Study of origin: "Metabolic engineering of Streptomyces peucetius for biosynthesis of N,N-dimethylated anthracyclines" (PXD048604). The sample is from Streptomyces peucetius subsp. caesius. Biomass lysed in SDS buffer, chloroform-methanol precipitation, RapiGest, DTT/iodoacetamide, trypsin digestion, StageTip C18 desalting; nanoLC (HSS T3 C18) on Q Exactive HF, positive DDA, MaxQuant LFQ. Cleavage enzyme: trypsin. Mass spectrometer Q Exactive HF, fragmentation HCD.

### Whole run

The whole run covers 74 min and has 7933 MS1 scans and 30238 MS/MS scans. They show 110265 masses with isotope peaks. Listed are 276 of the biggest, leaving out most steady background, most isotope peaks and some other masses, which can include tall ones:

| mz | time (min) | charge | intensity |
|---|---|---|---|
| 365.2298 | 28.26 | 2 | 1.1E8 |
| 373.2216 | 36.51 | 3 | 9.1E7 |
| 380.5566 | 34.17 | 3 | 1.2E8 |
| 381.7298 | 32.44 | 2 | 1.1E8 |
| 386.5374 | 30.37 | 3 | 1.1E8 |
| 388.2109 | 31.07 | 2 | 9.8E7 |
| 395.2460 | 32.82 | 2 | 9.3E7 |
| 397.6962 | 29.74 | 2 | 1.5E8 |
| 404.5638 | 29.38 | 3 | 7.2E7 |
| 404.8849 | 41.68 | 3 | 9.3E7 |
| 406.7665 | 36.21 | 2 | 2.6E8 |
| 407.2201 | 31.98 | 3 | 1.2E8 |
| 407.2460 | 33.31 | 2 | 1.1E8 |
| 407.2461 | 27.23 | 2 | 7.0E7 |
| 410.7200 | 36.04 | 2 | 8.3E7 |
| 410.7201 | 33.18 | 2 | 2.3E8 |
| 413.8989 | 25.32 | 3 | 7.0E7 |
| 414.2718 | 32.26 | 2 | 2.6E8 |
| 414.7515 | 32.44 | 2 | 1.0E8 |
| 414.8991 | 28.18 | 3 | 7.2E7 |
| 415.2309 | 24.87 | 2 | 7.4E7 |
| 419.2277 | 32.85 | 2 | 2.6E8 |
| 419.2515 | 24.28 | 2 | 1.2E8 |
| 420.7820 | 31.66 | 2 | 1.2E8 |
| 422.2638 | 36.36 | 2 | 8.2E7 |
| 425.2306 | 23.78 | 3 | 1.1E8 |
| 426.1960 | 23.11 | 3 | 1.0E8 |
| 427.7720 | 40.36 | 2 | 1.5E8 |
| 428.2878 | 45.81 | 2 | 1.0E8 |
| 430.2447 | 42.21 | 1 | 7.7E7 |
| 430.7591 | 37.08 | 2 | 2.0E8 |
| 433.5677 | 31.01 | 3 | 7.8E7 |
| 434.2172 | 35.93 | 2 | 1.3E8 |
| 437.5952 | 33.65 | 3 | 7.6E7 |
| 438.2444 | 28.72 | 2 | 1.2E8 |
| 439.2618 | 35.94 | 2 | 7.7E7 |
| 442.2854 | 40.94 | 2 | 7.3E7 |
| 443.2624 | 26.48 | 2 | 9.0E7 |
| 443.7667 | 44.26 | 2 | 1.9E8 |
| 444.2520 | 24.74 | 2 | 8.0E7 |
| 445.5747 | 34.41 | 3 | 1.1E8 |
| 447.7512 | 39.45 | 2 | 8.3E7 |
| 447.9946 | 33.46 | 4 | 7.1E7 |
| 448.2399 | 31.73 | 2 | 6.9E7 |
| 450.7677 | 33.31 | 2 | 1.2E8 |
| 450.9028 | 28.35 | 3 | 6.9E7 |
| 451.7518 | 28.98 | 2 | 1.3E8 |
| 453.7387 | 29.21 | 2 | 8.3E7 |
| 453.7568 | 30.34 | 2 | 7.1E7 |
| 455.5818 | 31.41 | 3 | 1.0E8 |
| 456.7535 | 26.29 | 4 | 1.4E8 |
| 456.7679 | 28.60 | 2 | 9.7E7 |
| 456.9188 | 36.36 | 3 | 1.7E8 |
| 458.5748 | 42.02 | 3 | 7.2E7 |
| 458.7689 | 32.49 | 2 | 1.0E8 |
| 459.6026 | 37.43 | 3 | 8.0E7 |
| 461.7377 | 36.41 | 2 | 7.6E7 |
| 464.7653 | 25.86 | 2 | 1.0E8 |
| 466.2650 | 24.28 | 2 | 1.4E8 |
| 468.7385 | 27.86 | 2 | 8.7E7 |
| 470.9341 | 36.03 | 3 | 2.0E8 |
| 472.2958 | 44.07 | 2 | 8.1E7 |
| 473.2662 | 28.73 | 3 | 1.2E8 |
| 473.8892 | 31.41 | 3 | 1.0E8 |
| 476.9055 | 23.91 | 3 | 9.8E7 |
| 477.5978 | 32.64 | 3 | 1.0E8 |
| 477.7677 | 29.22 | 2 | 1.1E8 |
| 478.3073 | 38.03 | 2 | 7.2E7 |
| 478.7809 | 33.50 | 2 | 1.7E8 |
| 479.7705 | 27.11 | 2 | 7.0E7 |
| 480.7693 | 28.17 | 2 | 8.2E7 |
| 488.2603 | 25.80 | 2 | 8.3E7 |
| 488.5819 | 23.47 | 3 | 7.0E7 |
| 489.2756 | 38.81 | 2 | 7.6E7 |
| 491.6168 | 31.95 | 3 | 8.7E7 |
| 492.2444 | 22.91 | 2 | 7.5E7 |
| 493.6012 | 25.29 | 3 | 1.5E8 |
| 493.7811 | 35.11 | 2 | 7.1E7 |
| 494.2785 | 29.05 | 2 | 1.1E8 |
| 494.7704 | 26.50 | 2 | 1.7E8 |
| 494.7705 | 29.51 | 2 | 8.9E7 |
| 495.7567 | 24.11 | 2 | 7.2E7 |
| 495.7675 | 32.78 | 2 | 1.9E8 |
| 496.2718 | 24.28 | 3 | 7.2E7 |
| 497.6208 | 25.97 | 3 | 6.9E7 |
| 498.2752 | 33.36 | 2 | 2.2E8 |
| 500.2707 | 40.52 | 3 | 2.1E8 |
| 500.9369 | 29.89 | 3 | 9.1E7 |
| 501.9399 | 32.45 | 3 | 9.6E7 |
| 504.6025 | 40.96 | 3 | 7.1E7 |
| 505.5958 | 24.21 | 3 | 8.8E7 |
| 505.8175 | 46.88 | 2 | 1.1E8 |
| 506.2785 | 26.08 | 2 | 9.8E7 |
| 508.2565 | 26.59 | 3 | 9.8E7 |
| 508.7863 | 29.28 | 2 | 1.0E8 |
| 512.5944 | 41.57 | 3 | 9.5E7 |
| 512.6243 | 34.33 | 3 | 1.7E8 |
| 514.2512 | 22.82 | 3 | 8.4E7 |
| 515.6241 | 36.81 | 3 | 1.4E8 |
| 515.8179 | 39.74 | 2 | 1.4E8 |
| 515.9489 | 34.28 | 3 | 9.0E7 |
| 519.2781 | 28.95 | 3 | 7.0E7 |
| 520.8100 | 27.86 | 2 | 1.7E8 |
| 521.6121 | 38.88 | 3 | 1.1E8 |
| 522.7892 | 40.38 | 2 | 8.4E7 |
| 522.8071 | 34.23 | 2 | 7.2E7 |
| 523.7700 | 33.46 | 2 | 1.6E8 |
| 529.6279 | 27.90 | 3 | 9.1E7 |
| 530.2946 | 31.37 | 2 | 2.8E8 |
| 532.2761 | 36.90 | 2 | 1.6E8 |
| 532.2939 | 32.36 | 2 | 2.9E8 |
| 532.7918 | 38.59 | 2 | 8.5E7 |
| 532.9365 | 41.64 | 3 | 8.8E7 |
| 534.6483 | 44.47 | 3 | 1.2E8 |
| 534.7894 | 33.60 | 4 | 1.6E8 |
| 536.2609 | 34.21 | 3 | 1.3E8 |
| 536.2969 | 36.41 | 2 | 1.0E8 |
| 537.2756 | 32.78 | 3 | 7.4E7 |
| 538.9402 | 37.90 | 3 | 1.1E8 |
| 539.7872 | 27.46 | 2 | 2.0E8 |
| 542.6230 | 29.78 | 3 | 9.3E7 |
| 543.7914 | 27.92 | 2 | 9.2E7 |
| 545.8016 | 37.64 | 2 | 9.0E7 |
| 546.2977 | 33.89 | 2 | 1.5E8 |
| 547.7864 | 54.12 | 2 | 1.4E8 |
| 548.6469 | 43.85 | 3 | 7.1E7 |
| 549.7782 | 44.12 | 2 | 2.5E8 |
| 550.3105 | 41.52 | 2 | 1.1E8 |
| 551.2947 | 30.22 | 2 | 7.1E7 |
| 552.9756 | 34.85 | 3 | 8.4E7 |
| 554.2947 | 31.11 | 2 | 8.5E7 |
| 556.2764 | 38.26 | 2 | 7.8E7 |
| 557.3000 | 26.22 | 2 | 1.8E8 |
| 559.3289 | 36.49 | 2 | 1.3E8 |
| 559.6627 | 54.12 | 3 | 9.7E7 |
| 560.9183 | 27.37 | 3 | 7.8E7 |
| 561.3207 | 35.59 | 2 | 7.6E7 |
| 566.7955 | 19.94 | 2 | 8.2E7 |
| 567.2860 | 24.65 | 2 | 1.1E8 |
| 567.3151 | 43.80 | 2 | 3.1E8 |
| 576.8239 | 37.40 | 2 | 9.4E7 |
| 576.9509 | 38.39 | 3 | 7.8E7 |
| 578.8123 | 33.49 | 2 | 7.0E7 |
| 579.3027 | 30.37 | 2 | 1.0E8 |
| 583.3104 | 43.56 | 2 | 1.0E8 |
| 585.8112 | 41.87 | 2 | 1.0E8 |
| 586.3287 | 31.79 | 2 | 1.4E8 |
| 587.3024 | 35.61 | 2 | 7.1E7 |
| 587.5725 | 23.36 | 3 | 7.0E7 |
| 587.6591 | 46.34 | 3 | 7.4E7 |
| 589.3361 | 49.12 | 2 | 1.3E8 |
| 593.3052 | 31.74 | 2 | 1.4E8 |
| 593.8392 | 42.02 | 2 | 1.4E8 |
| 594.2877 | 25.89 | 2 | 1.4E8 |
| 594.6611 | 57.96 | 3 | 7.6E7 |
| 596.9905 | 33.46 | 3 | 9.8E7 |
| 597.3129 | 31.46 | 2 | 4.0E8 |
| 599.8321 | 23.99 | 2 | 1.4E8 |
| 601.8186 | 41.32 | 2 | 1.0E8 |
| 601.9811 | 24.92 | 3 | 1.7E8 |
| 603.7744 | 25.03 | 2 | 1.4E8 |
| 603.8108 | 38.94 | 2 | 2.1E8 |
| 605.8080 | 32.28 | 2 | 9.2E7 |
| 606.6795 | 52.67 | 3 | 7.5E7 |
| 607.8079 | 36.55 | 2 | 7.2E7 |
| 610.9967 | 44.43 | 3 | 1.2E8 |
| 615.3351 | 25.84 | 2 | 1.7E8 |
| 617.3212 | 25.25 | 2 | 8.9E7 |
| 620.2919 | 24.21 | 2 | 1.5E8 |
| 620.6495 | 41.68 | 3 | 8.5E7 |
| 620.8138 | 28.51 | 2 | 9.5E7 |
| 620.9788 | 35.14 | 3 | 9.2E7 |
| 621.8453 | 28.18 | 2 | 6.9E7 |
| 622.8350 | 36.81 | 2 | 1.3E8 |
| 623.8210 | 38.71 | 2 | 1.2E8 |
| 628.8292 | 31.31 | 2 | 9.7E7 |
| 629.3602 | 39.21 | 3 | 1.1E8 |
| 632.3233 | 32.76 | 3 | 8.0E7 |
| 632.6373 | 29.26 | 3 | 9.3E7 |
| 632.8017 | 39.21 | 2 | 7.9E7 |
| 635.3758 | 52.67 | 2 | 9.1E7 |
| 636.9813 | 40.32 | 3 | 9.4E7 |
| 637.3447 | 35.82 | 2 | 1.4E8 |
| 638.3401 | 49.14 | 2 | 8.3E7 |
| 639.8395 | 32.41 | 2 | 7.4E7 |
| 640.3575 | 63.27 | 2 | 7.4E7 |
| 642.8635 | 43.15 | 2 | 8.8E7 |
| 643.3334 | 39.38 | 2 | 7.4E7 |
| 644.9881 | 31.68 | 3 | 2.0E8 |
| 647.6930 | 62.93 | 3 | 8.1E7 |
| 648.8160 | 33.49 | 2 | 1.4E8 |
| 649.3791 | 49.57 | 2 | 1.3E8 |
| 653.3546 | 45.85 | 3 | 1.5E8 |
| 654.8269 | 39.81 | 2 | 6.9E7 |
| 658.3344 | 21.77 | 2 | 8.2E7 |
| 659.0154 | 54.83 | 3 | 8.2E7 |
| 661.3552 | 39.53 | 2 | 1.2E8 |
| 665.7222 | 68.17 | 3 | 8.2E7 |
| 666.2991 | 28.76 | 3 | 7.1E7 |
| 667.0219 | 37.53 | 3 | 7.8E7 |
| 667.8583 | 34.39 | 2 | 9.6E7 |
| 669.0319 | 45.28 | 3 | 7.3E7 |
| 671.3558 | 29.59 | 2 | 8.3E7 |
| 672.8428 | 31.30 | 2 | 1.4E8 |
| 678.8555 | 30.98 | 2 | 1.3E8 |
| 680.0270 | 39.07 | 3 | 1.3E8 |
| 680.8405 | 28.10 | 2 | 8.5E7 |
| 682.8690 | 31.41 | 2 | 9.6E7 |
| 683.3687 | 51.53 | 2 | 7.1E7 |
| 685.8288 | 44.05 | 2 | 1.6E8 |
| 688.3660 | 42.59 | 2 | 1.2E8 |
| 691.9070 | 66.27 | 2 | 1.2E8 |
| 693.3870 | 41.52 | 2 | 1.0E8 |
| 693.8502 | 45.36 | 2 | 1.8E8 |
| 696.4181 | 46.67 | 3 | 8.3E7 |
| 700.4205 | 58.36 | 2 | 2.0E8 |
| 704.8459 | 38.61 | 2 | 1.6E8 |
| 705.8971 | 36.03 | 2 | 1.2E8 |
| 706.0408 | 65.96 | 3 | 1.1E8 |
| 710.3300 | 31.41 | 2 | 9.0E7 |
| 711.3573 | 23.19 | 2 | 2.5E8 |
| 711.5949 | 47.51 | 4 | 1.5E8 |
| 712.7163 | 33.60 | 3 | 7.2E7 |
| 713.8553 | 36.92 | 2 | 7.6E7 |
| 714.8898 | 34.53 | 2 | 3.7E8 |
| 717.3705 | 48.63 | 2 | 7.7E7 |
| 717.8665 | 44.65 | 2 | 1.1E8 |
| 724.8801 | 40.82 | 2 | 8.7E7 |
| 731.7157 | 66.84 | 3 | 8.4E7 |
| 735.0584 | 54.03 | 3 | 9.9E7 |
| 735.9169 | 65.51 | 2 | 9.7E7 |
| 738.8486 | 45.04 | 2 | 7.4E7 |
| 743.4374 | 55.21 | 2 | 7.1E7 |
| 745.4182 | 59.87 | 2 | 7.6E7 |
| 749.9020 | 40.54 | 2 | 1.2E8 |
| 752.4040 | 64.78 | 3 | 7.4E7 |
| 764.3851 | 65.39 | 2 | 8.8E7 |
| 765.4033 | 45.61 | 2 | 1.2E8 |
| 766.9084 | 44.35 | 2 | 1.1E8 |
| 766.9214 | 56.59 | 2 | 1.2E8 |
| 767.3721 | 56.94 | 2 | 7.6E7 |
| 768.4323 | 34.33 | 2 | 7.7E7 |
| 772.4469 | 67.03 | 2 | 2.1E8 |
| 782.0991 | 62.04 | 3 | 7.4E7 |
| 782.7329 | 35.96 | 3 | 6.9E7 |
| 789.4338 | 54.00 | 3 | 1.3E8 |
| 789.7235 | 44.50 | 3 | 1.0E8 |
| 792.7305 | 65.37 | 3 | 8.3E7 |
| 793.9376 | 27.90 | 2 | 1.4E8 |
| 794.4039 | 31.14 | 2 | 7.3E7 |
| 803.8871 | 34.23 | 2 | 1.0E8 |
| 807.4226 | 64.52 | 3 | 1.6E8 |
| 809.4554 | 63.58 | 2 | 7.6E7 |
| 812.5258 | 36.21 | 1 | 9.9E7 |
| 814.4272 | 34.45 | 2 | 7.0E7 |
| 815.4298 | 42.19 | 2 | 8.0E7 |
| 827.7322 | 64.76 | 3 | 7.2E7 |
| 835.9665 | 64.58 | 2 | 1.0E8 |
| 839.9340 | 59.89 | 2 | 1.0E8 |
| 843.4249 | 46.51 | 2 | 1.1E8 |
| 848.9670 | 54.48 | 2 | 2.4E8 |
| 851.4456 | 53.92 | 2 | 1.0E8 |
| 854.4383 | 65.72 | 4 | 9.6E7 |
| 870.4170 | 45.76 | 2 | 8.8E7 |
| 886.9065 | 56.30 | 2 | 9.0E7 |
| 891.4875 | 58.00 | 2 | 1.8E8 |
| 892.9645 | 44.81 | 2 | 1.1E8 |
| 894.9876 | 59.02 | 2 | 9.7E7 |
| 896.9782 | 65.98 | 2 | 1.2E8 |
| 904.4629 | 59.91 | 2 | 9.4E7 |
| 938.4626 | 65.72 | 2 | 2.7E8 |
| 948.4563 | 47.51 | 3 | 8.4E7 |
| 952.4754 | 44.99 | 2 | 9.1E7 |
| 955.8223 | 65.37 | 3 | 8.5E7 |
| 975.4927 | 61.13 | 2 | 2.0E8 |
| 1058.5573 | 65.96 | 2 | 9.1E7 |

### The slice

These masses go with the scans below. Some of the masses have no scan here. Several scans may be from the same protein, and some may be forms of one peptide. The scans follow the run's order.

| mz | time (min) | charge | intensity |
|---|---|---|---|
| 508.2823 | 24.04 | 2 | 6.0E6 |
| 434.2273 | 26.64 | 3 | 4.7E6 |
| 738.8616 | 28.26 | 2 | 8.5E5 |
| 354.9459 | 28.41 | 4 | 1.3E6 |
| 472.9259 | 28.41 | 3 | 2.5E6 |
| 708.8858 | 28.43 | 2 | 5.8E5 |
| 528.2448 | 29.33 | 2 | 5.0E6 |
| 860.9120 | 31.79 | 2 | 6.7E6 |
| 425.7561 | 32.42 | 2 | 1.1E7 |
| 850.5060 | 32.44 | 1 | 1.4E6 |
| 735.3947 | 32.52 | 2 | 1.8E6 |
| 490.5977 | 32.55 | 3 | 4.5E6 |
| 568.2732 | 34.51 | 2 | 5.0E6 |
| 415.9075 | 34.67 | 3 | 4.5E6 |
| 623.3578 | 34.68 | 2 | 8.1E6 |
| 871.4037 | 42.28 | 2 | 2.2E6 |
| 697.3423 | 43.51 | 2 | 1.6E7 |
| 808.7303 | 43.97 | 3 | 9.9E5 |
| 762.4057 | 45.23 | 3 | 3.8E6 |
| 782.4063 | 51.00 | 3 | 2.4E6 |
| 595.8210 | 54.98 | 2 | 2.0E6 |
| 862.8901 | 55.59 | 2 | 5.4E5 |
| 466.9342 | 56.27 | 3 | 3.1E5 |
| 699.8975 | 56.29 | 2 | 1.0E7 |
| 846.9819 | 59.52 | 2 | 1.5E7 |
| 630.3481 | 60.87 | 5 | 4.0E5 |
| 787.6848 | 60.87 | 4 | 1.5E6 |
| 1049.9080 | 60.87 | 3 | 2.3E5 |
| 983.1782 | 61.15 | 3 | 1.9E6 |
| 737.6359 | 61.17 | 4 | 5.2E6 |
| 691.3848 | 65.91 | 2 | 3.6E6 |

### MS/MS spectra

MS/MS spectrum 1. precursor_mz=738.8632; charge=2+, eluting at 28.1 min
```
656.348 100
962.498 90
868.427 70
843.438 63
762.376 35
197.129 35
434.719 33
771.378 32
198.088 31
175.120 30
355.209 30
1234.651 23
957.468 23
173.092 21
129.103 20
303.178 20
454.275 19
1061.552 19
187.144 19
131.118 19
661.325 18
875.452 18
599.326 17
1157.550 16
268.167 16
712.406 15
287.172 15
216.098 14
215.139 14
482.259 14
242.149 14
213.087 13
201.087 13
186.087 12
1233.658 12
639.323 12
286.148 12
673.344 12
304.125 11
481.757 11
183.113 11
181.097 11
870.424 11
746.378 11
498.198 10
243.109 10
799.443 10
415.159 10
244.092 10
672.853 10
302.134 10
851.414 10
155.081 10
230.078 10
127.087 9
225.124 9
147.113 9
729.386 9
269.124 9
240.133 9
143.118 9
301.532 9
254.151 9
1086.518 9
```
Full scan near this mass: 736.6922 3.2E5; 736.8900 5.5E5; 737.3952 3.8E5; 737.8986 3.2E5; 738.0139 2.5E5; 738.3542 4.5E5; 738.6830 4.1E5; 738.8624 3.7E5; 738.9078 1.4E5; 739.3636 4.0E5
Annotation:
175.120	y(1)
303.178	y(3)
661.325	y(7)
762.376	y(8)
875.452	y(9)
962.498	y(10)
481.757	y(10)++
1061.552	y(11)
230.078	b(3)
415.159	b(5)
286.148	y(3)-NH3
243.109	GGQ internal
302.134	TAE internal
482.259	y(10)++ isotope
Candidate: DGGGQVSLTGTAEAGR with an M+1 precursor, probability 99%

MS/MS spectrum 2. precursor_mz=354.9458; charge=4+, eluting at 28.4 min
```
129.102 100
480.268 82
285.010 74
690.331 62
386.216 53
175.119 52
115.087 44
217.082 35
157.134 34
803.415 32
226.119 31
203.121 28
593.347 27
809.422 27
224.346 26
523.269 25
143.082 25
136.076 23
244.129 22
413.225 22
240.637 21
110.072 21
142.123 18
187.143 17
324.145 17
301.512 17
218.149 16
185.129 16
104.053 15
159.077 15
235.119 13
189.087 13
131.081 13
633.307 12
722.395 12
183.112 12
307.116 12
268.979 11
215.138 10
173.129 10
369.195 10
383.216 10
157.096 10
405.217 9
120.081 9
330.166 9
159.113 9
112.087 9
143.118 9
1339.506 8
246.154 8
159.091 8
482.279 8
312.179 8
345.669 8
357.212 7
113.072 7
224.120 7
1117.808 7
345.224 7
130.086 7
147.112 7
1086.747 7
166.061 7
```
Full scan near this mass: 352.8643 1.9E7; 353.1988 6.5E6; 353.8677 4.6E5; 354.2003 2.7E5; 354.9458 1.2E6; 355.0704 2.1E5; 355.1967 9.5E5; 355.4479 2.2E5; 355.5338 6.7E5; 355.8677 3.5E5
Annotation:
175.119	y(1)
312.179	y(2)
413.225	y(3)
633.307	y(5)
690.331	y(6)
345.669	y(6)++
803.415	y(7)
215.138	b(2)
187.143	a(2)
357.212	DKL internal
110.072	immonium H
112.087	immonium R-NH3
136.076	immonium Y
Candidate: ITGVDKLGGYTHR, probability 99%
Apparently also in the isolation window: AALSELPHAR [z=3] - b(2) 143.082, y(2) 246.154, y(3) 383.216, y(4) 480.268, y(6) 722.395, y(7) 809.422

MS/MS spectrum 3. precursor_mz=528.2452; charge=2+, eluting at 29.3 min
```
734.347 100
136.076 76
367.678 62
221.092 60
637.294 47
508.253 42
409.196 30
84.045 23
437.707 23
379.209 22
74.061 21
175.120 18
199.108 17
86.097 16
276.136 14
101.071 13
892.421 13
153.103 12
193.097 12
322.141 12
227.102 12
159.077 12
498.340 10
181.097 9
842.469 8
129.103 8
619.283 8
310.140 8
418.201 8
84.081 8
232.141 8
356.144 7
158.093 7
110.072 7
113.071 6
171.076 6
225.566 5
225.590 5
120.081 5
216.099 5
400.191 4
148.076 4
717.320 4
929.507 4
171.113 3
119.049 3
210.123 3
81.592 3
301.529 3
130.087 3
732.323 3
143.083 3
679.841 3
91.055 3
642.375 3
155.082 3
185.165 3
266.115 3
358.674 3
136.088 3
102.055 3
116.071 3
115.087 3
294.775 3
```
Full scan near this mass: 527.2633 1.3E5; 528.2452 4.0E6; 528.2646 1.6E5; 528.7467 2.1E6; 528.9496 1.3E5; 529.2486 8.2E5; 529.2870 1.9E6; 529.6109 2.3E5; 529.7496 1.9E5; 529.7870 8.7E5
Annotation:
175.120	y(1)
232.141	y(2)
379.209	y(3)
508.253	y(4)
637.294	y(5)
734.347	y(6)
367.678	y(6)++
418.201	y(7)++
892.421	y(8)
221.092	b(2)
322.141	b(3)
158.093	y(1)-NH3
619.283	y(5)-H2O
717.320	y(6)-NH3
358.674	y(6)-H2O++
409.196	y(7)-H2O++
437.707	y(8)-H2O++
193.097	a(2)
159.077	GT internal
171.113	TP-CO internal
181.097	TP-H2O internal
199.108	TP internal
227.102	PE internal
356.144	PEE internal
74.061	immonium T
84.045	immonium E-H2O
102.055	immonium E
120.081	immonium F
136.076	immonium Y
Candidate: YGTPEEFGR, probability 99%

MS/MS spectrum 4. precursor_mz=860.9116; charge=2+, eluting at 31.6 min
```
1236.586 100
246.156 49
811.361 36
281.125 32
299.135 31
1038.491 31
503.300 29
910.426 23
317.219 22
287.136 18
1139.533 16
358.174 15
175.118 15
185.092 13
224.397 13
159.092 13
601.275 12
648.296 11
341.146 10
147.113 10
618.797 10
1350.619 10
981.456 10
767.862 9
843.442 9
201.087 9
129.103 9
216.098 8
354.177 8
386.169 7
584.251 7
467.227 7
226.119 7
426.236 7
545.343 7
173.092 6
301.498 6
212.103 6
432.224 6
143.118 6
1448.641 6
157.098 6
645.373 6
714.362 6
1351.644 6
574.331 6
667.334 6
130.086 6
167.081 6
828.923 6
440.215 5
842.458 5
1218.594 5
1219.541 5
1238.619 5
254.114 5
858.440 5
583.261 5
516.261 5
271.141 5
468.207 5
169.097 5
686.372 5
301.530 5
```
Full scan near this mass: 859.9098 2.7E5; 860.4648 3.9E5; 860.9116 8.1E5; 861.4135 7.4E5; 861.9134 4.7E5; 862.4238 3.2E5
Annotation: none
Candidate: not identified

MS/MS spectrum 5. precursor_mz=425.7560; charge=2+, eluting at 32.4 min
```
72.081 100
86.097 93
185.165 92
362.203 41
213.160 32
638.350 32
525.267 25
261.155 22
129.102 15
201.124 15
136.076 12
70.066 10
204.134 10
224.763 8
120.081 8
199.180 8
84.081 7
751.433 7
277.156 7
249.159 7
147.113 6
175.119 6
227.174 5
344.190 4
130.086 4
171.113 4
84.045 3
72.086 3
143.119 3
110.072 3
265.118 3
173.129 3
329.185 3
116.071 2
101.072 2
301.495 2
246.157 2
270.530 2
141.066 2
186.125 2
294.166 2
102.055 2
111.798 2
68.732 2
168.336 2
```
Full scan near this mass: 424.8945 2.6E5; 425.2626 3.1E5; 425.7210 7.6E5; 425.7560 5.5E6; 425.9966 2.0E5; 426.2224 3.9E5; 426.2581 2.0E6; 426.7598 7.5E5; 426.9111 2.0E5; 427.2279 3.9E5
Annotation:
147.113	y(1)
204.134	y(2)
261.155	y(3)
362.203	y(4)
525.267	y(5)
638.350	y(6)
751.433	y(7)
213.160	b(2)
129.102	y(1)-H2O
130.086	y(1)-NH3
186.125	y(2)-H2O
344.190	y(4)-H2O
185.165	a(2)
199.180	LL-CO internal
227.174	LL internal
249.159	LY-CO internal
265.118	YT internal
277.156	LY internal
72.081	immonium V
84.081	immonium K-NH3
86.097	immonium L/I
136.076	immonium Y
Candidate: VLLYTGGK, probability 99%

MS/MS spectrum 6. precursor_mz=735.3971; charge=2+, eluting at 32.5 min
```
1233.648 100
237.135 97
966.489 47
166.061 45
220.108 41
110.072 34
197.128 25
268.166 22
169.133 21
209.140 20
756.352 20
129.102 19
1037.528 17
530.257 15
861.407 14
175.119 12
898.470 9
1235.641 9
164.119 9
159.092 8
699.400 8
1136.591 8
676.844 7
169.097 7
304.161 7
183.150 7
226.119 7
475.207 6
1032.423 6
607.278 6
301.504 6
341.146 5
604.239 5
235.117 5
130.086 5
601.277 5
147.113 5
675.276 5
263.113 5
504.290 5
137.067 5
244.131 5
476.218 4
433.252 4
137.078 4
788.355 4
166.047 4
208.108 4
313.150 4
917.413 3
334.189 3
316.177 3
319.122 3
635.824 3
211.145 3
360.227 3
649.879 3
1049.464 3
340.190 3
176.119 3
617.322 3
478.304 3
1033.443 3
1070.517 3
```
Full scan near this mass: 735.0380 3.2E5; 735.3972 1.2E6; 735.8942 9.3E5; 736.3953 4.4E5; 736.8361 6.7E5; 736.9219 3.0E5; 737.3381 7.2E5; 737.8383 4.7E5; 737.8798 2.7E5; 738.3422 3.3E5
Annotation:
175.119	y(1)
304.161	y(2)
530.257	y(4)
756.352	y(6)
966.489	y(8)
1037.528	y(9)
1136.591	y(10)
1233.648	y(11)
617.322	y(11)++
237.135	b(2)
334.189	b(3)
433.252	b(4)
504.290	b(5)
316.177	b(3)-H2O
209.140	a(2)
169.097	AP internal
169.133	PV-CO internal
183.150	PL-CO internal
197.128	PV internal
211.145	PL internal
235.117	HP internal
268.166	PVA internal
478.304	PVAPL internal
110.072	immonium H
Candidate: VHPVAPLPEPEER, probability 90%

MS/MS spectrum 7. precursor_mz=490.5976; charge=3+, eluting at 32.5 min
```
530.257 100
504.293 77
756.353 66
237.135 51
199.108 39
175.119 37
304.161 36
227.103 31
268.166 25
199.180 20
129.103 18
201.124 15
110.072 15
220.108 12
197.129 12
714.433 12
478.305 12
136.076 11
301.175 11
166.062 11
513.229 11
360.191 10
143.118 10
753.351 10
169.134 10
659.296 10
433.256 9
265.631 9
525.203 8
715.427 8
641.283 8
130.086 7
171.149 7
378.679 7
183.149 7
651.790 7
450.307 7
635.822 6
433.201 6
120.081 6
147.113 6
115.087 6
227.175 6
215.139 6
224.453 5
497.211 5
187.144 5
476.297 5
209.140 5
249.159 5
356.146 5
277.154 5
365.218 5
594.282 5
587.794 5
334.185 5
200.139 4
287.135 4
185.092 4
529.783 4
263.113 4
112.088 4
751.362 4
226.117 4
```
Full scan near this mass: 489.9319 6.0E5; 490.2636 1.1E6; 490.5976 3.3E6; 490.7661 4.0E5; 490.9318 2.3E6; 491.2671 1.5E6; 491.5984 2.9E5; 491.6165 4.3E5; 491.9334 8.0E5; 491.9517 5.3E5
Same neutral mass as scan 6, at another charge and at about the same time. The peaks in common include that scan's b(2), b(3), b(4), b(5), y(1), y(2), y(4) and y(6).
Annotation:
175.119	y(1)
304.161	y(2)
433.201	y(3)
530.257	y(4)
265.631	y(4)++
659.296	y(5)
756.353	y(6)
378.679	y(6)++
237.135	b(2)
334.185	b(3)
433.256	b(4)
504.293	b(5)
301.175	b(6)++
714.433	b(7)
287.135	y(2)-NH3
513.229	y(4)-NH3
641.283	y(5)-H2O
209.140	a(2)
476.297	a(5)
169.134	PV-CO internal
197.129	PV internal
199.108	PE-CO internal
227.103	PE internal
268.166	PVA internal
356.146	EPE internal
365.218	PVAP internal
478.305	PVAPL internal
110.072	immonium H
112.088	immonium R-NH3
Candidate: VHPVAPLPEPEER, probability 99%

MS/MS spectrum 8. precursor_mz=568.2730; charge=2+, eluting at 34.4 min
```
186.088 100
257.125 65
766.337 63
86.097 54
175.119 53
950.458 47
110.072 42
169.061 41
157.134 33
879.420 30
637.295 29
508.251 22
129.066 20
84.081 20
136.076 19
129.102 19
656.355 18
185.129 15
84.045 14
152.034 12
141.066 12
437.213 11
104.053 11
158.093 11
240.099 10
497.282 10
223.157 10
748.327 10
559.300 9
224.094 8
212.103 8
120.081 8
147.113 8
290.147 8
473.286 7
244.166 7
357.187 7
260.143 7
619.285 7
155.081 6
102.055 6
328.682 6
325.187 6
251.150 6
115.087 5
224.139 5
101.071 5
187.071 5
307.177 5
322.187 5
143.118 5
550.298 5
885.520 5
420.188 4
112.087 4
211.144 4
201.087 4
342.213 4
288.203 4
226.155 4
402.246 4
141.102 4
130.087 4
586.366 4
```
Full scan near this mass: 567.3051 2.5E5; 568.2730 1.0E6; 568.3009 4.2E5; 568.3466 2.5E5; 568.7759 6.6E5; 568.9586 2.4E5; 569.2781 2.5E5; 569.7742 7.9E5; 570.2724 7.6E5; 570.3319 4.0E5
Annotation:
175.119	y(1)
290.147	y(2)
437.213	y(3)
508.251	y(4)
637.295	y(5)
766.337	y(6)
879.420	y(7)
950.458	y(8)
186.088	b(2)
257.125	b(3)
420.188	y(3)-NH3
619.285	y(5)-H2O
748.327	y(6)-H2O
169.061	b(2)-NH3
240.099	b(3)-NH3
158.093	a(2)
157.134	AI-CO internal
185.129	AI internal
201.087	EA internal
84.045	immonium E-H2O
86.097	immonium L/I
101.071	immonium Q
102.055	immonium E
112.087	immonium R-NH3
120.081	immonium F
Candidate: GQAIEEAFDR, probability 99%

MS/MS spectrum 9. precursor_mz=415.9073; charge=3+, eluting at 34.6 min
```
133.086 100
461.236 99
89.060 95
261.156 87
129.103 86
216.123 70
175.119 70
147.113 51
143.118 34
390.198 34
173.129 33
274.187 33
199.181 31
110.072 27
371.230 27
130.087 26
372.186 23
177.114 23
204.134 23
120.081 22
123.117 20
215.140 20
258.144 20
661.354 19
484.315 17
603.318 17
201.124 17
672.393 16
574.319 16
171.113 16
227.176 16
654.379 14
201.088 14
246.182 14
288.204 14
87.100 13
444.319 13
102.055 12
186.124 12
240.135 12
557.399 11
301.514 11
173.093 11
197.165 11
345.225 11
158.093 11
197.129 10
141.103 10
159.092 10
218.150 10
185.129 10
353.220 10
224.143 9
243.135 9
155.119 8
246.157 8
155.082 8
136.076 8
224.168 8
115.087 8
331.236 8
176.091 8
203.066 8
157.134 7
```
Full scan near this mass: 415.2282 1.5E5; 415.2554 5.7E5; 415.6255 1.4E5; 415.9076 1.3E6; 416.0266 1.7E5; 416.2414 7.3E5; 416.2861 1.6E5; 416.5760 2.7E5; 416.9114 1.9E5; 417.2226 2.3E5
Annotation:
147.113	y(1)
204.134	y(2)
261.156	y(3)
390.198	y(4)
461.236	y(5)
574.319	y(6)
661.354	y(7)
258.144	b(2)
371.230	b(3)
484.315	b(4)
672.393	b(6)
129.103	y(1)-H2O
130.087	y(1)-NH3
186.124	y(2)-H2O
372.186	y(4)-H2O
240.135	b(2)-H2O
353.220	b(3)-H2O
177.114	b(3)-H2O++
654.379	b(6)-H2O
102.055	immonium E
Candidate: KELLTSIAEGGK, probability 99%

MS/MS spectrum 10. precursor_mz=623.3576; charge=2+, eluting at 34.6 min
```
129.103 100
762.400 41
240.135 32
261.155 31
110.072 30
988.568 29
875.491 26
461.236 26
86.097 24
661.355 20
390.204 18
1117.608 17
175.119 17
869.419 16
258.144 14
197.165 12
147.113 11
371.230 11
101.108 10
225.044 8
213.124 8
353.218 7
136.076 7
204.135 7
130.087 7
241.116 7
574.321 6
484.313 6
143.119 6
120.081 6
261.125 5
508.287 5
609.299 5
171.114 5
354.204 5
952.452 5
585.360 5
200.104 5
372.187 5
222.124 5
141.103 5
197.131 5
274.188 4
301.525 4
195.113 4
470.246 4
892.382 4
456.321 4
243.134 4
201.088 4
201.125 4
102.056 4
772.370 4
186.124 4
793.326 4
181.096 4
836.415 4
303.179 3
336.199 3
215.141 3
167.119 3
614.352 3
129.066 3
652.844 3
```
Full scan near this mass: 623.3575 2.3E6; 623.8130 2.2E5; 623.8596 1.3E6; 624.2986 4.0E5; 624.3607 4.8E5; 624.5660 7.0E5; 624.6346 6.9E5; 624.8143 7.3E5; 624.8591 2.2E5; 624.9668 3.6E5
Same neutral mass as scan 9, in a different charge state and at about the same time. The peaks in common include scan 9's b(3), b(4), y(1), y(2), y(3), y(5), y(6) and y(7).
Annotation:
147.113	y(1)
204.135	y(2)
261.155	y(3)
461.236	y(5)
574.321	y(6)
661.355	y(7)
762.400	y(8)
875.491	y(9)
988.568	y(10)
1117.608	y(11)
258.144	b(2)
371.230	b(3)
484.313	b(4)
585.360	b(5)
129.103	y(1)-H2O
130.087	y(1)-NH3
186.124	y(2)-H2O
372.187	y(4)-H2O
240.135	b(2)-H2O
241.116	b(2)-NH3
353.218	b(3)-H2O
354.204	b(3)-NH3
101.108	a(1)
456.321	a(4)
614.352	prec-H2O++
197.131	LT-H2O internal
201.088	AE internal
201.125	SI internal
215.141	LT internal
243.134	EL internal
86.097	immonium L/I
102.056	immonium E
Candidate: KELLTSIAEGGK, probability 99%

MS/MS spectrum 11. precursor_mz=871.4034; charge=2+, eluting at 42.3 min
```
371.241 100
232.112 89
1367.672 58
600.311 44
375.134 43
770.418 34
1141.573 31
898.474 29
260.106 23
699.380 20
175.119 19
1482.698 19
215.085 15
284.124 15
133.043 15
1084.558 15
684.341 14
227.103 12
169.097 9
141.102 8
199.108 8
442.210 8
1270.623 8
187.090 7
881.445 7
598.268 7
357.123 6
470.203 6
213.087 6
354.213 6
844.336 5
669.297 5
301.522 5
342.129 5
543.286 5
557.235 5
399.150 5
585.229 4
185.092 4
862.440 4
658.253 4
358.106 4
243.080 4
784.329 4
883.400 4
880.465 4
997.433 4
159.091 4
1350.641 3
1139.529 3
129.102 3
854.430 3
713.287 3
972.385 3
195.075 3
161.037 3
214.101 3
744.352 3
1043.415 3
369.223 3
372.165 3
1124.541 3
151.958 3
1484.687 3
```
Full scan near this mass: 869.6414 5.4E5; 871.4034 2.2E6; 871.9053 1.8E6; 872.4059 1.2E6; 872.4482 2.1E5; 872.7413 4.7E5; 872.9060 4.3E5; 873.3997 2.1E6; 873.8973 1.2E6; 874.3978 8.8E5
Annotation:
175.119	y(1)
371.241	y(3)
543.286	y(5)
600.311	y(6)
699.380	y(7)
770.418	y(8)
898.474	y(9)
1084.558	y(10)
1141.573	y(11)
1270.623	y(12)
1367.672	y(13)
684.341	y(13)++
1482.698	y(14)
260.106	b(2)
375.134	b(3)
658.253	b(6)
844.336	b(7)
972.385	b(8)
1043.415	b(9)
354.213	y(3)-NH3
880.465	y(9)-H2O
881.445	y(9)-NH3
1124.541	y(11)-NH3
1350.641	y(13)-NH3
357.123	b(3)-H2O
133.043	a(1)
232.112	a(2)
185.092	DP-CO internal
199.108	PE-CO internal
213.087	DP internal
227.103	PE internal
284.124	PEG internal
342.129	DPE internal
372.165	GWQ internal
399.150	DPEG internal
470.203	PEGW internal
669.297	PEGWQA internal
159.091	immonium W
Candidate: C(cam)VDPEGWQAVGGDPVR, probability 99%

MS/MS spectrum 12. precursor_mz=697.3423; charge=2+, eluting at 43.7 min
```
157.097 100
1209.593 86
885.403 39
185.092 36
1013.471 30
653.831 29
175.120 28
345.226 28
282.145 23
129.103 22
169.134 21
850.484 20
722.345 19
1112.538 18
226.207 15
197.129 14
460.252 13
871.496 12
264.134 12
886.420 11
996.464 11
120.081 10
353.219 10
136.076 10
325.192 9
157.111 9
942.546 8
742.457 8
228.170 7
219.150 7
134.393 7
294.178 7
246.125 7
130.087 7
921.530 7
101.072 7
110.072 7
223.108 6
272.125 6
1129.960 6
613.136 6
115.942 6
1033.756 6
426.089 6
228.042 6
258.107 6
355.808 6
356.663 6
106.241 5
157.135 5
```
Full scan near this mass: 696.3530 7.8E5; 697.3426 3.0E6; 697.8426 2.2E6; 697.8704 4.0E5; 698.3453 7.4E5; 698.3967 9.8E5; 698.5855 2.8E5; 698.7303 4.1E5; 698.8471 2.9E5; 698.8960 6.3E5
Annotation:
175.120	y(1)
345.226	y(3)
460.252	y(4)
722.345	y(6)
885.403	y(7)
1013.471	y(8)
1112.538	y(9)
1209.593	y(10)
653.831	y(11)++
185.092	b(2)
282.145	b(3)
264.134	b(3)-H2O
157.097	a(2)
169.134	PV-CO internal
197.129	PV internal
101.072	immonium Q
120.081	immonium F
136.076	immonium Y
Candidate: SPPVQYFDDVAR, probability 99%

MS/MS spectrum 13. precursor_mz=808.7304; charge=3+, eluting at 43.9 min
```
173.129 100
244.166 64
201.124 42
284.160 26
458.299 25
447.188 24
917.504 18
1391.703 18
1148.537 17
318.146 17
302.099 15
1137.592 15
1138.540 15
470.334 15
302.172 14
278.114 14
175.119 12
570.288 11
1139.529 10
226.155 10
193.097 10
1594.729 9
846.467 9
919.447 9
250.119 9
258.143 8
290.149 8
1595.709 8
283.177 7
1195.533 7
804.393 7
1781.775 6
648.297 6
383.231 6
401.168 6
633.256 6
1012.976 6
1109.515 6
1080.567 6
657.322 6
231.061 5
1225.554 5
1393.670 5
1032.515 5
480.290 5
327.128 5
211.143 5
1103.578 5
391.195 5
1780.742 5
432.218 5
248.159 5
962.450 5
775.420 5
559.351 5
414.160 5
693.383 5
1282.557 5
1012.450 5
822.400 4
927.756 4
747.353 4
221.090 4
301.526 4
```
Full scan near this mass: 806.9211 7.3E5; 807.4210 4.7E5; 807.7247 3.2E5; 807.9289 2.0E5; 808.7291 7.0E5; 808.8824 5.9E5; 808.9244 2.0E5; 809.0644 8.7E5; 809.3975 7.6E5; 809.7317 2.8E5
Annotation:
244.166	y(2)
570.288	y(5)
657.322	y(6)
804.393	y(7)
962.450	y(9)
1109.515	y(10)
1391.703	y(13)
919.447	y(16)++
201.124	b(2)
302.172	b(3)
1139.529	b(21)++
226.155	y(2)-H2O
284.160	b(3)-H2O
383.231	b(4)-H2O
173.129	a(2)
258.143	TVG internal
283.177	PGK internal
327.128	PND internal
414.160	SPND internal
447.188	PYE(cam) internal
Candidate: TVTVGEPYE(cam)PGKFSAFSPNDPK, probability 60% or TVTVGEPYEPGK(cam)FSAFSPNDPK, probability 5% or TVTVGE(cam)PYEPGKFSAFSPNDPK, probability 5% or something unlisted, probability 30%
Localization is not certain.

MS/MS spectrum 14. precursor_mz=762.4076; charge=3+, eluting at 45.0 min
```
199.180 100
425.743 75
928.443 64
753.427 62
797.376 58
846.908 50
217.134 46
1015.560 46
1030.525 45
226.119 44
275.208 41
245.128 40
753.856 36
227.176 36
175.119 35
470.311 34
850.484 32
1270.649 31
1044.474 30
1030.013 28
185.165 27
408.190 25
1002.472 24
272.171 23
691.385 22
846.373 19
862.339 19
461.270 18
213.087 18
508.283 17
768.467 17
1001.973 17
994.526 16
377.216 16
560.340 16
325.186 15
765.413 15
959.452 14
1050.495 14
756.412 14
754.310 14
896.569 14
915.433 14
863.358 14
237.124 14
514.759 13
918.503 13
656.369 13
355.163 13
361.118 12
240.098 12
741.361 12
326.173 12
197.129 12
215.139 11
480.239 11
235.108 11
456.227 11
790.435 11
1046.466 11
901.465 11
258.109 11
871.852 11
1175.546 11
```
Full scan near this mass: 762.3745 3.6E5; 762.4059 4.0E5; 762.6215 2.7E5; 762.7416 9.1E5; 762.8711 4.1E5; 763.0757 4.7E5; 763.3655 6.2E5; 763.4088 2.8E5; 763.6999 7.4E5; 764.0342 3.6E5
Annotation:
275.208	y(2)
461.270	y(4)
560.340	y(5)
691.385	y(6)
790.435	y(7)
918.503	y(9)
1015.560	y(10)
508.283	y(10)++
901.465	y(16)++
1030.013	y(18)++
227.176	b(2)
514.759	b(8)++
1270.649	b(10)
199.180	a(2)
756.412	prec-H2O+++
226.119	PGA internal
325.186	PGAV internal
355.163	EPGA internal
456.227	PGAVM internal
Candidate: IIEQC(cam)LDRLEPGAVMVADKK, probability 99%

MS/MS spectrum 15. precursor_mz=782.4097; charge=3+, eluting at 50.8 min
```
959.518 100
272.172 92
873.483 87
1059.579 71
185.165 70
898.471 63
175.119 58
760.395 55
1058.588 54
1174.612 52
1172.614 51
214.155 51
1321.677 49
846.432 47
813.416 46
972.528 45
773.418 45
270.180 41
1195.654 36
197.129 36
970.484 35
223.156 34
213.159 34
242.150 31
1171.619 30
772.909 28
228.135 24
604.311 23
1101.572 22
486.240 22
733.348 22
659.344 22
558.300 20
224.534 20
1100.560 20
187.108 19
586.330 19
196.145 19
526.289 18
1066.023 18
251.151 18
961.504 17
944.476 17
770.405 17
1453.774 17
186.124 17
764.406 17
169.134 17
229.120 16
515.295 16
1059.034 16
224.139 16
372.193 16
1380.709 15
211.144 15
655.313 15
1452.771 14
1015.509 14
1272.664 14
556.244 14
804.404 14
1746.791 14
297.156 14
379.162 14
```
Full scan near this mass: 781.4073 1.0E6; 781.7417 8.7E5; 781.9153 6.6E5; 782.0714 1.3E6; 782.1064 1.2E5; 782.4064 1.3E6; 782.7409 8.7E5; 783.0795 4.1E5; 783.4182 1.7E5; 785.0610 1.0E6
Annotation:
175.119	y(1)
604.311	y(5)
733.348	y(6)
846.432	y(7)
959.518	y(8)
1058.588	y(9)
1195.654	y(10)
1380.709	y(12)
813.416	y(15)++
898.471	y(17)++
1015.509	y(19)++
1059.034	y(20)++
228.135	b(3)
804.404	y(15)-H2O++
297.156	b(4)-H2O
961.504	b(20)-H2O++
379.162	SSFG internal
Candidate: AGVSSFGISGTNAHVILEQATER with an M+1 precursor, probability 90%

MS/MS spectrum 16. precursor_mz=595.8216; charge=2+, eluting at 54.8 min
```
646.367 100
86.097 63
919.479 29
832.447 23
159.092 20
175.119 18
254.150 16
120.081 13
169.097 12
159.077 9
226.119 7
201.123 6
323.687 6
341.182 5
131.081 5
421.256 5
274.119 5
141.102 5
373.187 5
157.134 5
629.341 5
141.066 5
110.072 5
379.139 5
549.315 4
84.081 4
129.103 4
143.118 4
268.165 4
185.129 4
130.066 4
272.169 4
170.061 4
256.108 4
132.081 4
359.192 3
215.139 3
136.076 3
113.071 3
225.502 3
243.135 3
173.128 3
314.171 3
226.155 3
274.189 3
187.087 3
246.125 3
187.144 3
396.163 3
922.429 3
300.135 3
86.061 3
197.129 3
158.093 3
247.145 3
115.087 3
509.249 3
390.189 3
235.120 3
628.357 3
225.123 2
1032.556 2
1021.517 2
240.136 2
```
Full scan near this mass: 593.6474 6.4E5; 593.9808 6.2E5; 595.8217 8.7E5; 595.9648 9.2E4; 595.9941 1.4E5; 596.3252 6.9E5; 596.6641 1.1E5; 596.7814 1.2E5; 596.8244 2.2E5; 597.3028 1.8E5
Annotation:
175.119	y(1)
274.189	y(2)
421.256	y(3)
549.315	y(4)
646.367	y(5)
323.687	y(5)++
832.447	y(6)
919.479	y(7)
1032.556	y(8)
159.077	b(2)
359.192	b(4)
158.093	y(1)-NH3
629.341	y(5)-NH3
141.066	b(2)-H2O
254.150	b(3)-H2O
341.182	b(4)-H2O
131.081	a(2)
173.128	LS-CO internal
187.144	TL-CO internal
197.129	TL-H2O internal
201.123	LS internal
215.139	TL internal
226.119	PQ internal
246.125	SW-CO internal
247.145	FV internal
256.108	SW-H2O internal
274.119	SW internal
373.187	PQF internal
86.097	immonium L/I
120.081	immonium F
159.092	immonium W
Candidate: GTLSWPQFVR, probability 99%

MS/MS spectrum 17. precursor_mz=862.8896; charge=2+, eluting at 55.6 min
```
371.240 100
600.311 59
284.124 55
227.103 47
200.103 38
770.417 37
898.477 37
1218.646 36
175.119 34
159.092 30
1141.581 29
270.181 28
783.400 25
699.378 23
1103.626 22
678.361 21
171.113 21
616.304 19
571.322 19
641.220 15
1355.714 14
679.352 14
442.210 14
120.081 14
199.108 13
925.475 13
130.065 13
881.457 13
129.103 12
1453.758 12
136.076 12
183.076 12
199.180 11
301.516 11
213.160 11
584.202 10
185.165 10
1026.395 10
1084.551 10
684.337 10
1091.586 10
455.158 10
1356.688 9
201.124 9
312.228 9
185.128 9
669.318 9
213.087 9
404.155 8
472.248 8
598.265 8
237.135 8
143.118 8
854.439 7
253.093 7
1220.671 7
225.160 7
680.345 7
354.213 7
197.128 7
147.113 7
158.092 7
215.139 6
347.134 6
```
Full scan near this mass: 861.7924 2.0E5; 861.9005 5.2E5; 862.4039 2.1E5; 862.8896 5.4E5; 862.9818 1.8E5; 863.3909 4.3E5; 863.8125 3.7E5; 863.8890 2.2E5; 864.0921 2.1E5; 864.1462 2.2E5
Compared with scan 11, this peptide measures about 17.03 Da lighter. The peaks in common include that scan's y(3), y(6), y(7), y(8), y(9), y(10), y(11) and y(13)++. Moved by the same mass: scan 11's b(6) to 641.220, b(9) to 1026.395.
Annotation:
175.119	y(1)
371.240	y(3)
600.311	y(6)
699.378	y(7)
770.417	y(8)
898.477	y(9)
1084.551	y(10)
1141.581	y(11)
684.337	y(13)++
455.158	b(4)
584.202	b(5)
641.220	b(6)
1026.395	b(9)
158.092	y(1)-NH3
354.213	y(3)-NH3
881.457	y(9)-NH3
284.124	PEG internal
598.265	PEGWQ internal
159.092	immonium W
Candidate: C(pyrocam)VDPEGWQAVGGDPVR, probability 70% or something unlisted, probability 30%

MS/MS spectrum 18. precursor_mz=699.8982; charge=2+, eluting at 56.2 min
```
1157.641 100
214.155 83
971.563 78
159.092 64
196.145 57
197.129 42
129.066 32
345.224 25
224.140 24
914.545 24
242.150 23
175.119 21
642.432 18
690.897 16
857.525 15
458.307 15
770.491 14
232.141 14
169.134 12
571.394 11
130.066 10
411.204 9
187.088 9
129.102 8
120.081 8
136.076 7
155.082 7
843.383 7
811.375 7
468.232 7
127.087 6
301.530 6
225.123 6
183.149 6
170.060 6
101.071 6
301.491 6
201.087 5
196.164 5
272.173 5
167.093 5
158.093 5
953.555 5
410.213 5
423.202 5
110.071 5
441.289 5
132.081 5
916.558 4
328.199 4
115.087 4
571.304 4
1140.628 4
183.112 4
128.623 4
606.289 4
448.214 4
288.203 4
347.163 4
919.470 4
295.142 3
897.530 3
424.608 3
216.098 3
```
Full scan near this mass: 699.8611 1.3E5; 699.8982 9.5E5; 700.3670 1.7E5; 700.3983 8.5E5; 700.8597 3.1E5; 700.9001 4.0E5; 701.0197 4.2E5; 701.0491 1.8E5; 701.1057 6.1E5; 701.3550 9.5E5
Annotation:
175.119	y(1)
288.203	y(2)
345.224	y(3)
458.307	y(4)
571.394	y(5)
642.432	y(6)
770.491	y(7)
857.525	y(8)
914.545	y(9)
971.563	y(10)
1157.641	y(11)
242.150	b(2)
158.093	y(1)-NH3
328.199	y(3)-NH3
953.555	y(10)-H2O
1140.628	y(11)-NH3
224.140	b(2)-H2O
225.123	b(2)-NH3
411.204	b(3)-NH3
811.375	b(8)-NH3
101.071	a(1)
214.155	a(2)
690.897	prec-H2O++
216.098	SQ internal
159.092	immonium W
Candidate: QIWGGSQALLGLR, probability 99%

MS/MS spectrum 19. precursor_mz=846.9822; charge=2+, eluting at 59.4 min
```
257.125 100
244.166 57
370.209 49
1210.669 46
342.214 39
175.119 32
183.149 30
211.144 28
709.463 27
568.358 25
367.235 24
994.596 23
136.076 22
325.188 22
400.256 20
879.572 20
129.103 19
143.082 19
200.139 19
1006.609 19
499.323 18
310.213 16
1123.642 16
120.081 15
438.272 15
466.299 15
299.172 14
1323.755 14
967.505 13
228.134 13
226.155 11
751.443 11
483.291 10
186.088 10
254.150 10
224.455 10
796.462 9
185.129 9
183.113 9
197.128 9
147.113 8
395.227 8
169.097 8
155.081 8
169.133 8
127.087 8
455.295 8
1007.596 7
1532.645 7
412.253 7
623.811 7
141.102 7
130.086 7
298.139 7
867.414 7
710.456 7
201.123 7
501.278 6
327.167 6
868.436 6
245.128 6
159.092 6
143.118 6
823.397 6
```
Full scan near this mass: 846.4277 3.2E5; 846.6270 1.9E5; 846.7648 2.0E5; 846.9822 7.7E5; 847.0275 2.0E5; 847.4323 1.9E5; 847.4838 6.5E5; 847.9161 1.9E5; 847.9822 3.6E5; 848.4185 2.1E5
Annotation: none
Candidate: no peptide assigned

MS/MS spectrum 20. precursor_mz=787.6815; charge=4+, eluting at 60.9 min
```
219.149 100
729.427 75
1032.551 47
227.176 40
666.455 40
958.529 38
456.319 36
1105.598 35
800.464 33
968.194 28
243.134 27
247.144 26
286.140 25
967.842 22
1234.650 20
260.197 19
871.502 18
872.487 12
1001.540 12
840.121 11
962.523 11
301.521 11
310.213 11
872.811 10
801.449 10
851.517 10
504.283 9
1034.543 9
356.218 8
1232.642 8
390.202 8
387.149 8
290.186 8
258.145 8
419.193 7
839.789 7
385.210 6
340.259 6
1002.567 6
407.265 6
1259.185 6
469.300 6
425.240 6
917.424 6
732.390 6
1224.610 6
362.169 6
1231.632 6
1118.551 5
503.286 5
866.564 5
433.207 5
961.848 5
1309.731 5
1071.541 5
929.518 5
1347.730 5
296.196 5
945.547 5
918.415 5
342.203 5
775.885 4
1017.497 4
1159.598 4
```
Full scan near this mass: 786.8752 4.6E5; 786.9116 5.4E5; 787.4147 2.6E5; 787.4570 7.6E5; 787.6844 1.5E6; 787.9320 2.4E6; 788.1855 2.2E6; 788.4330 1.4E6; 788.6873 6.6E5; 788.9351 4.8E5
Annotation:
260.197	y(2)
456.319	y(4)
666.455	y(6)
866.564	y(8)
851.517	y(16)++
1259.185	y(24)++
839.789	y(24)+++
872.811	y(25)+++
929.518	y(27)+++
967.842	y(28)+++
247.144	b(2)
362.169	b(3)
419.193	b(4)
918.415	b(9)
1017.497	b(10)
1232.642	b(24)-H2O++
219.149	a(2)
286.140	DGI internal
310.213	LPV internal
385.210	VDGI internal
387.149	VGDD internal
407.265	PLPV internal
840.121	y(24)+++ isotope
Candidate: FVDGIVGDDVKDADGRLHTGITSIPLPVLK, probability 90%
Apparently also in the isolation window: LLLEFSAAPGTVLSR [z=2] - b(2) 227.176, b(3) 340.259, b(4) 469.300, y(7) 729.427, y(8) 800.464, y(9) 871.502, y(10) 958.529, y(11) 1105.598, y(13) 1347.730

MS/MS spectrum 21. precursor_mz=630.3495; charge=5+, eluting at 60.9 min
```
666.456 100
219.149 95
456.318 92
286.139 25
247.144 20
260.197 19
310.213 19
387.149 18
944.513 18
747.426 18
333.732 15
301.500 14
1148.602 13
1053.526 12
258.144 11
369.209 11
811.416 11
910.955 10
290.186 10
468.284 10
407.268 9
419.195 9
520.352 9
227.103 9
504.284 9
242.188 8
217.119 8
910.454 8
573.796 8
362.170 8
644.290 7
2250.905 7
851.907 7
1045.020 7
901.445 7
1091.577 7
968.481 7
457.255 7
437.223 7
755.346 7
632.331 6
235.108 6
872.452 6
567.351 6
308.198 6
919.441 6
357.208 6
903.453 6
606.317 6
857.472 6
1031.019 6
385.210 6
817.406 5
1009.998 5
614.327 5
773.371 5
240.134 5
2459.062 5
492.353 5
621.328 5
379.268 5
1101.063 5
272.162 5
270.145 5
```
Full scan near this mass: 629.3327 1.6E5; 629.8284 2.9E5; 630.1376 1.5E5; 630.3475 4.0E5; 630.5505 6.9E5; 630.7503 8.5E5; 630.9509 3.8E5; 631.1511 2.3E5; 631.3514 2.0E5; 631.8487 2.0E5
The same neutral mass as scan 20, in a different charge state and at about the same time. The peaks in common include that scan's b(2), b(3), b(4), y(2), y(4) and y(6).
Annotation:
260.197	y(2)
456.318	y(4)
666.456	y(6)
333.732	y(6)++
247.144	b(2)
362.170	b(3)
419.195	b(4)
242.188	y(2)-H2O
219.149	a(2)
272.162	TGI internal
286.139	DGI internal
308.198	PLP internal
310.213	LPV internal
385.210	VDGI internal
387.149	VGDD internal
407.268	PLPV internal
520.352	PLPVL internal
Candidate: FVDGIVGDDVKDADGRLHTGITSIPLPVLK, probability 60% or something unlisted, probability 40%

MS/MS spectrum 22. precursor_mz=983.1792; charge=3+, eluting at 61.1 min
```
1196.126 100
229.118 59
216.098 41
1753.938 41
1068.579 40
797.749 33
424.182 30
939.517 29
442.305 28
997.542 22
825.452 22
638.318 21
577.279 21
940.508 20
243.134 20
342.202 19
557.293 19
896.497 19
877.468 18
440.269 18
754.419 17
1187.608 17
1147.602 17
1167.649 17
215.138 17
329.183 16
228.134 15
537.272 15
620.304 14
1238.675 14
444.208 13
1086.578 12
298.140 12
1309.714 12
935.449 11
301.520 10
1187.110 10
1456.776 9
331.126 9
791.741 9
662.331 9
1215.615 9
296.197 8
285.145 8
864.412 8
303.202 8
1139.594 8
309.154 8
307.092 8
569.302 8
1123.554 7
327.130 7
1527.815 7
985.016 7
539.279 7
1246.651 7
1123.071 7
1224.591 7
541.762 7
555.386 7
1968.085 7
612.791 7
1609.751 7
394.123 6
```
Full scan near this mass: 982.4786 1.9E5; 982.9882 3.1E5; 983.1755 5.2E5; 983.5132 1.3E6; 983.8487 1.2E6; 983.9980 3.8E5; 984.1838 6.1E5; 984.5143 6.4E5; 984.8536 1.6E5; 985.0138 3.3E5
Annotation:
303.202	y(3)
440.269	y(4)
569.302	y(5)
754.419	y(7)
825.452	y(8)
896.497	y(9)
997.542	y(10)
1068.579	y(11)
1167.649	y(12)
1238.675	y(13)
1309.714	y(14)
1456.776	y(15)
1527.815	y(16)
1753.938	y(18)
877.468	y(18)++
1968.085	y(20)
1147.602	y(23)++
1196.126	y(24)++
1246.651	y(25)++
229.118	b(2)
342.202	b(3)
557.293	b(5)
1187.110	y(24)-H2O++
1187.608	y(24)-NH3++
539.279	b(5)-H2O
215.138	LT internal
216.098	NT internal
228.134	IN internal
298.140	PEA internal
309.154	PPN internal
327.130	PND internal
329.183	INT internal
424.182	PPND internal
444.208	NDLT internal
638.318	PPNDLT internal
Candidate: DLINTPPNDLTPEAFAAVATAAGKEHGVK, probability 99%

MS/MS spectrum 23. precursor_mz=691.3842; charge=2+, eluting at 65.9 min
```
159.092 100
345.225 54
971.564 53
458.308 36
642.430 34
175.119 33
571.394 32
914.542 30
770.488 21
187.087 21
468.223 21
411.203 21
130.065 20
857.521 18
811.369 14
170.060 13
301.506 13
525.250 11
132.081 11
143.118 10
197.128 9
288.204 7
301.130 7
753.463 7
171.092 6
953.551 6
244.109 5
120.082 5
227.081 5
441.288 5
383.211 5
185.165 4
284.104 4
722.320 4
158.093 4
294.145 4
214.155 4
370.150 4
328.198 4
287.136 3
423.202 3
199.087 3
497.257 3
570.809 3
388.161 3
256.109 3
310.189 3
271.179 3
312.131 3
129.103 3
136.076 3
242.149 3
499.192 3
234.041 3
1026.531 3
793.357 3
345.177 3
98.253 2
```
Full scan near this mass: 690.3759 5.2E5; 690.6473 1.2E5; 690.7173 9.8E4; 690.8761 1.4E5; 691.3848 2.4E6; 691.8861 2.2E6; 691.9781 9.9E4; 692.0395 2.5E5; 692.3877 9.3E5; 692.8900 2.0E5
Relative to scan 18, the neutral mass is about 17.03 Da lighter. Recurring here: scan 18's y(3), y(4), y(5), y(6), y(7), y(8), y(9) and y(10).
Annotation:
175.119	y(1)
288.204	y(2)
345.225	y(3)
458.308	y(4)
571.394	y(5)
642.430	y(6)
770.488	y(7)
857.521	y(8)
914.542	y(9)
971.564	y(10)
411.203	b(3)
468.223	b(4)
525.250	b(5)
811.369	b(8)
158.093	y(1)-NH3
271.179	y(2)-NH3
328.198	y(3)-NH3
753.463	y(7)-NH3
953.551	y(10)-H2O
570.809	y(11)-NH3++
722.320	b(7)-H2O
793.357	b(8)-H2O
197.128	a(2)
383.211	a(3)
244.109	WG internal
287.136	SQA internal
301.130	WGG internal
388.161	WGGS internal
159.092	immonium W
Candidate: (pyro)-QIWGGSQALLGLR, probability 99%

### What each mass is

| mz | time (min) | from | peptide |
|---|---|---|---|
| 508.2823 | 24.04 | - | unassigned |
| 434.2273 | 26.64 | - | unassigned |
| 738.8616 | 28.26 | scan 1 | DGGGQVSLTGTAEAGR with an M+1 precursor |
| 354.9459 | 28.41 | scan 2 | ITGVDKLGGYTHR |
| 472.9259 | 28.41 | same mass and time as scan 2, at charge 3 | ITGVDKLGGYTHR |
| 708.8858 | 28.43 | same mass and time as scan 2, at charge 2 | ITGVDKLGGYTHR |
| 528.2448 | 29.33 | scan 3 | YGTPEEFGR |
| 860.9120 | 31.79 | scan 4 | unassigned |
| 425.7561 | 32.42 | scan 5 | VLLYTGGK |
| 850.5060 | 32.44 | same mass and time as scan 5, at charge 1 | VLLYTGGK |
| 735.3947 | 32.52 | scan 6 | VHPVAPLPEPEER |
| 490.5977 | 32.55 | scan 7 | VHPVAPLPEPEER |
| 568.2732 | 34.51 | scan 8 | GQAIEEAFDR |
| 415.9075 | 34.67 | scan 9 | KELLTSIAEGGK |
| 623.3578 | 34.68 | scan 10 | KELLTSIAEGGK |
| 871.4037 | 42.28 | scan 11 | C(cam)VDPEGWQAVGGDPVR |
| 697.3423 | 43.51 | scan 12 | SPPVQYFDDVAR |
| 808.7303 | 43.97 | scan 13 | TVTVGEPYE(cam)PGKFSAFSPNDPK (uncertain) |
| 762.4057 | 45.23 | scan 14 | IIEQC(cam)LDRLEPGAVMVADKK |
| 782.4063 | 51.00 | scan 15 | AGVSSFGISGTNAHVILEQATER with an M+1 precursor |
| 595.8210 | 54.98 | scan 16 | GTLSWPQFVR |
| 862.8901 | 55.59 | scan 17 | C(pyrocam)VDPEGWQAVGGDPVR (uncertain) |
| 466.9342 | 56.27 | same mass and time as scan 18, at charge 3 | QIWGGSQALLGLR |
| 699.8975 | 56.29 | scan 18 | QIWGGSQALLGLR |
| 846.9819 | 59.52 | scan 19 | unassigned |
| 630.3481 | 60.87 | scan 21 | FVDGIVGDDVKDADGRLHTGITSIPLPVLK (uncertain) |
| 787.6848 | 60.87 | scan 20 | FVDGIVGDDVKDADGRLHTGITSIPLPVLK |
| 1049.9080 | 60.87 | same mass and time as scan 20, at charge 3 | FVDGIVGDDVKDADGRLHTGITSIPLPVLK |
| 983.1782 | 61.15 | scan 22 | DLINTPPNDLTPEAFAAVATAAGKEHGVK |
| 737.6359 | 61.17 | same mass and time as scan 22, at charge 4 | DLINTPPNDLTPEAFAAVATAAGKEHGVK |
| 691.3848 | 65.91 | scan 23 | (pyro)-QIWGGSQALLGLR |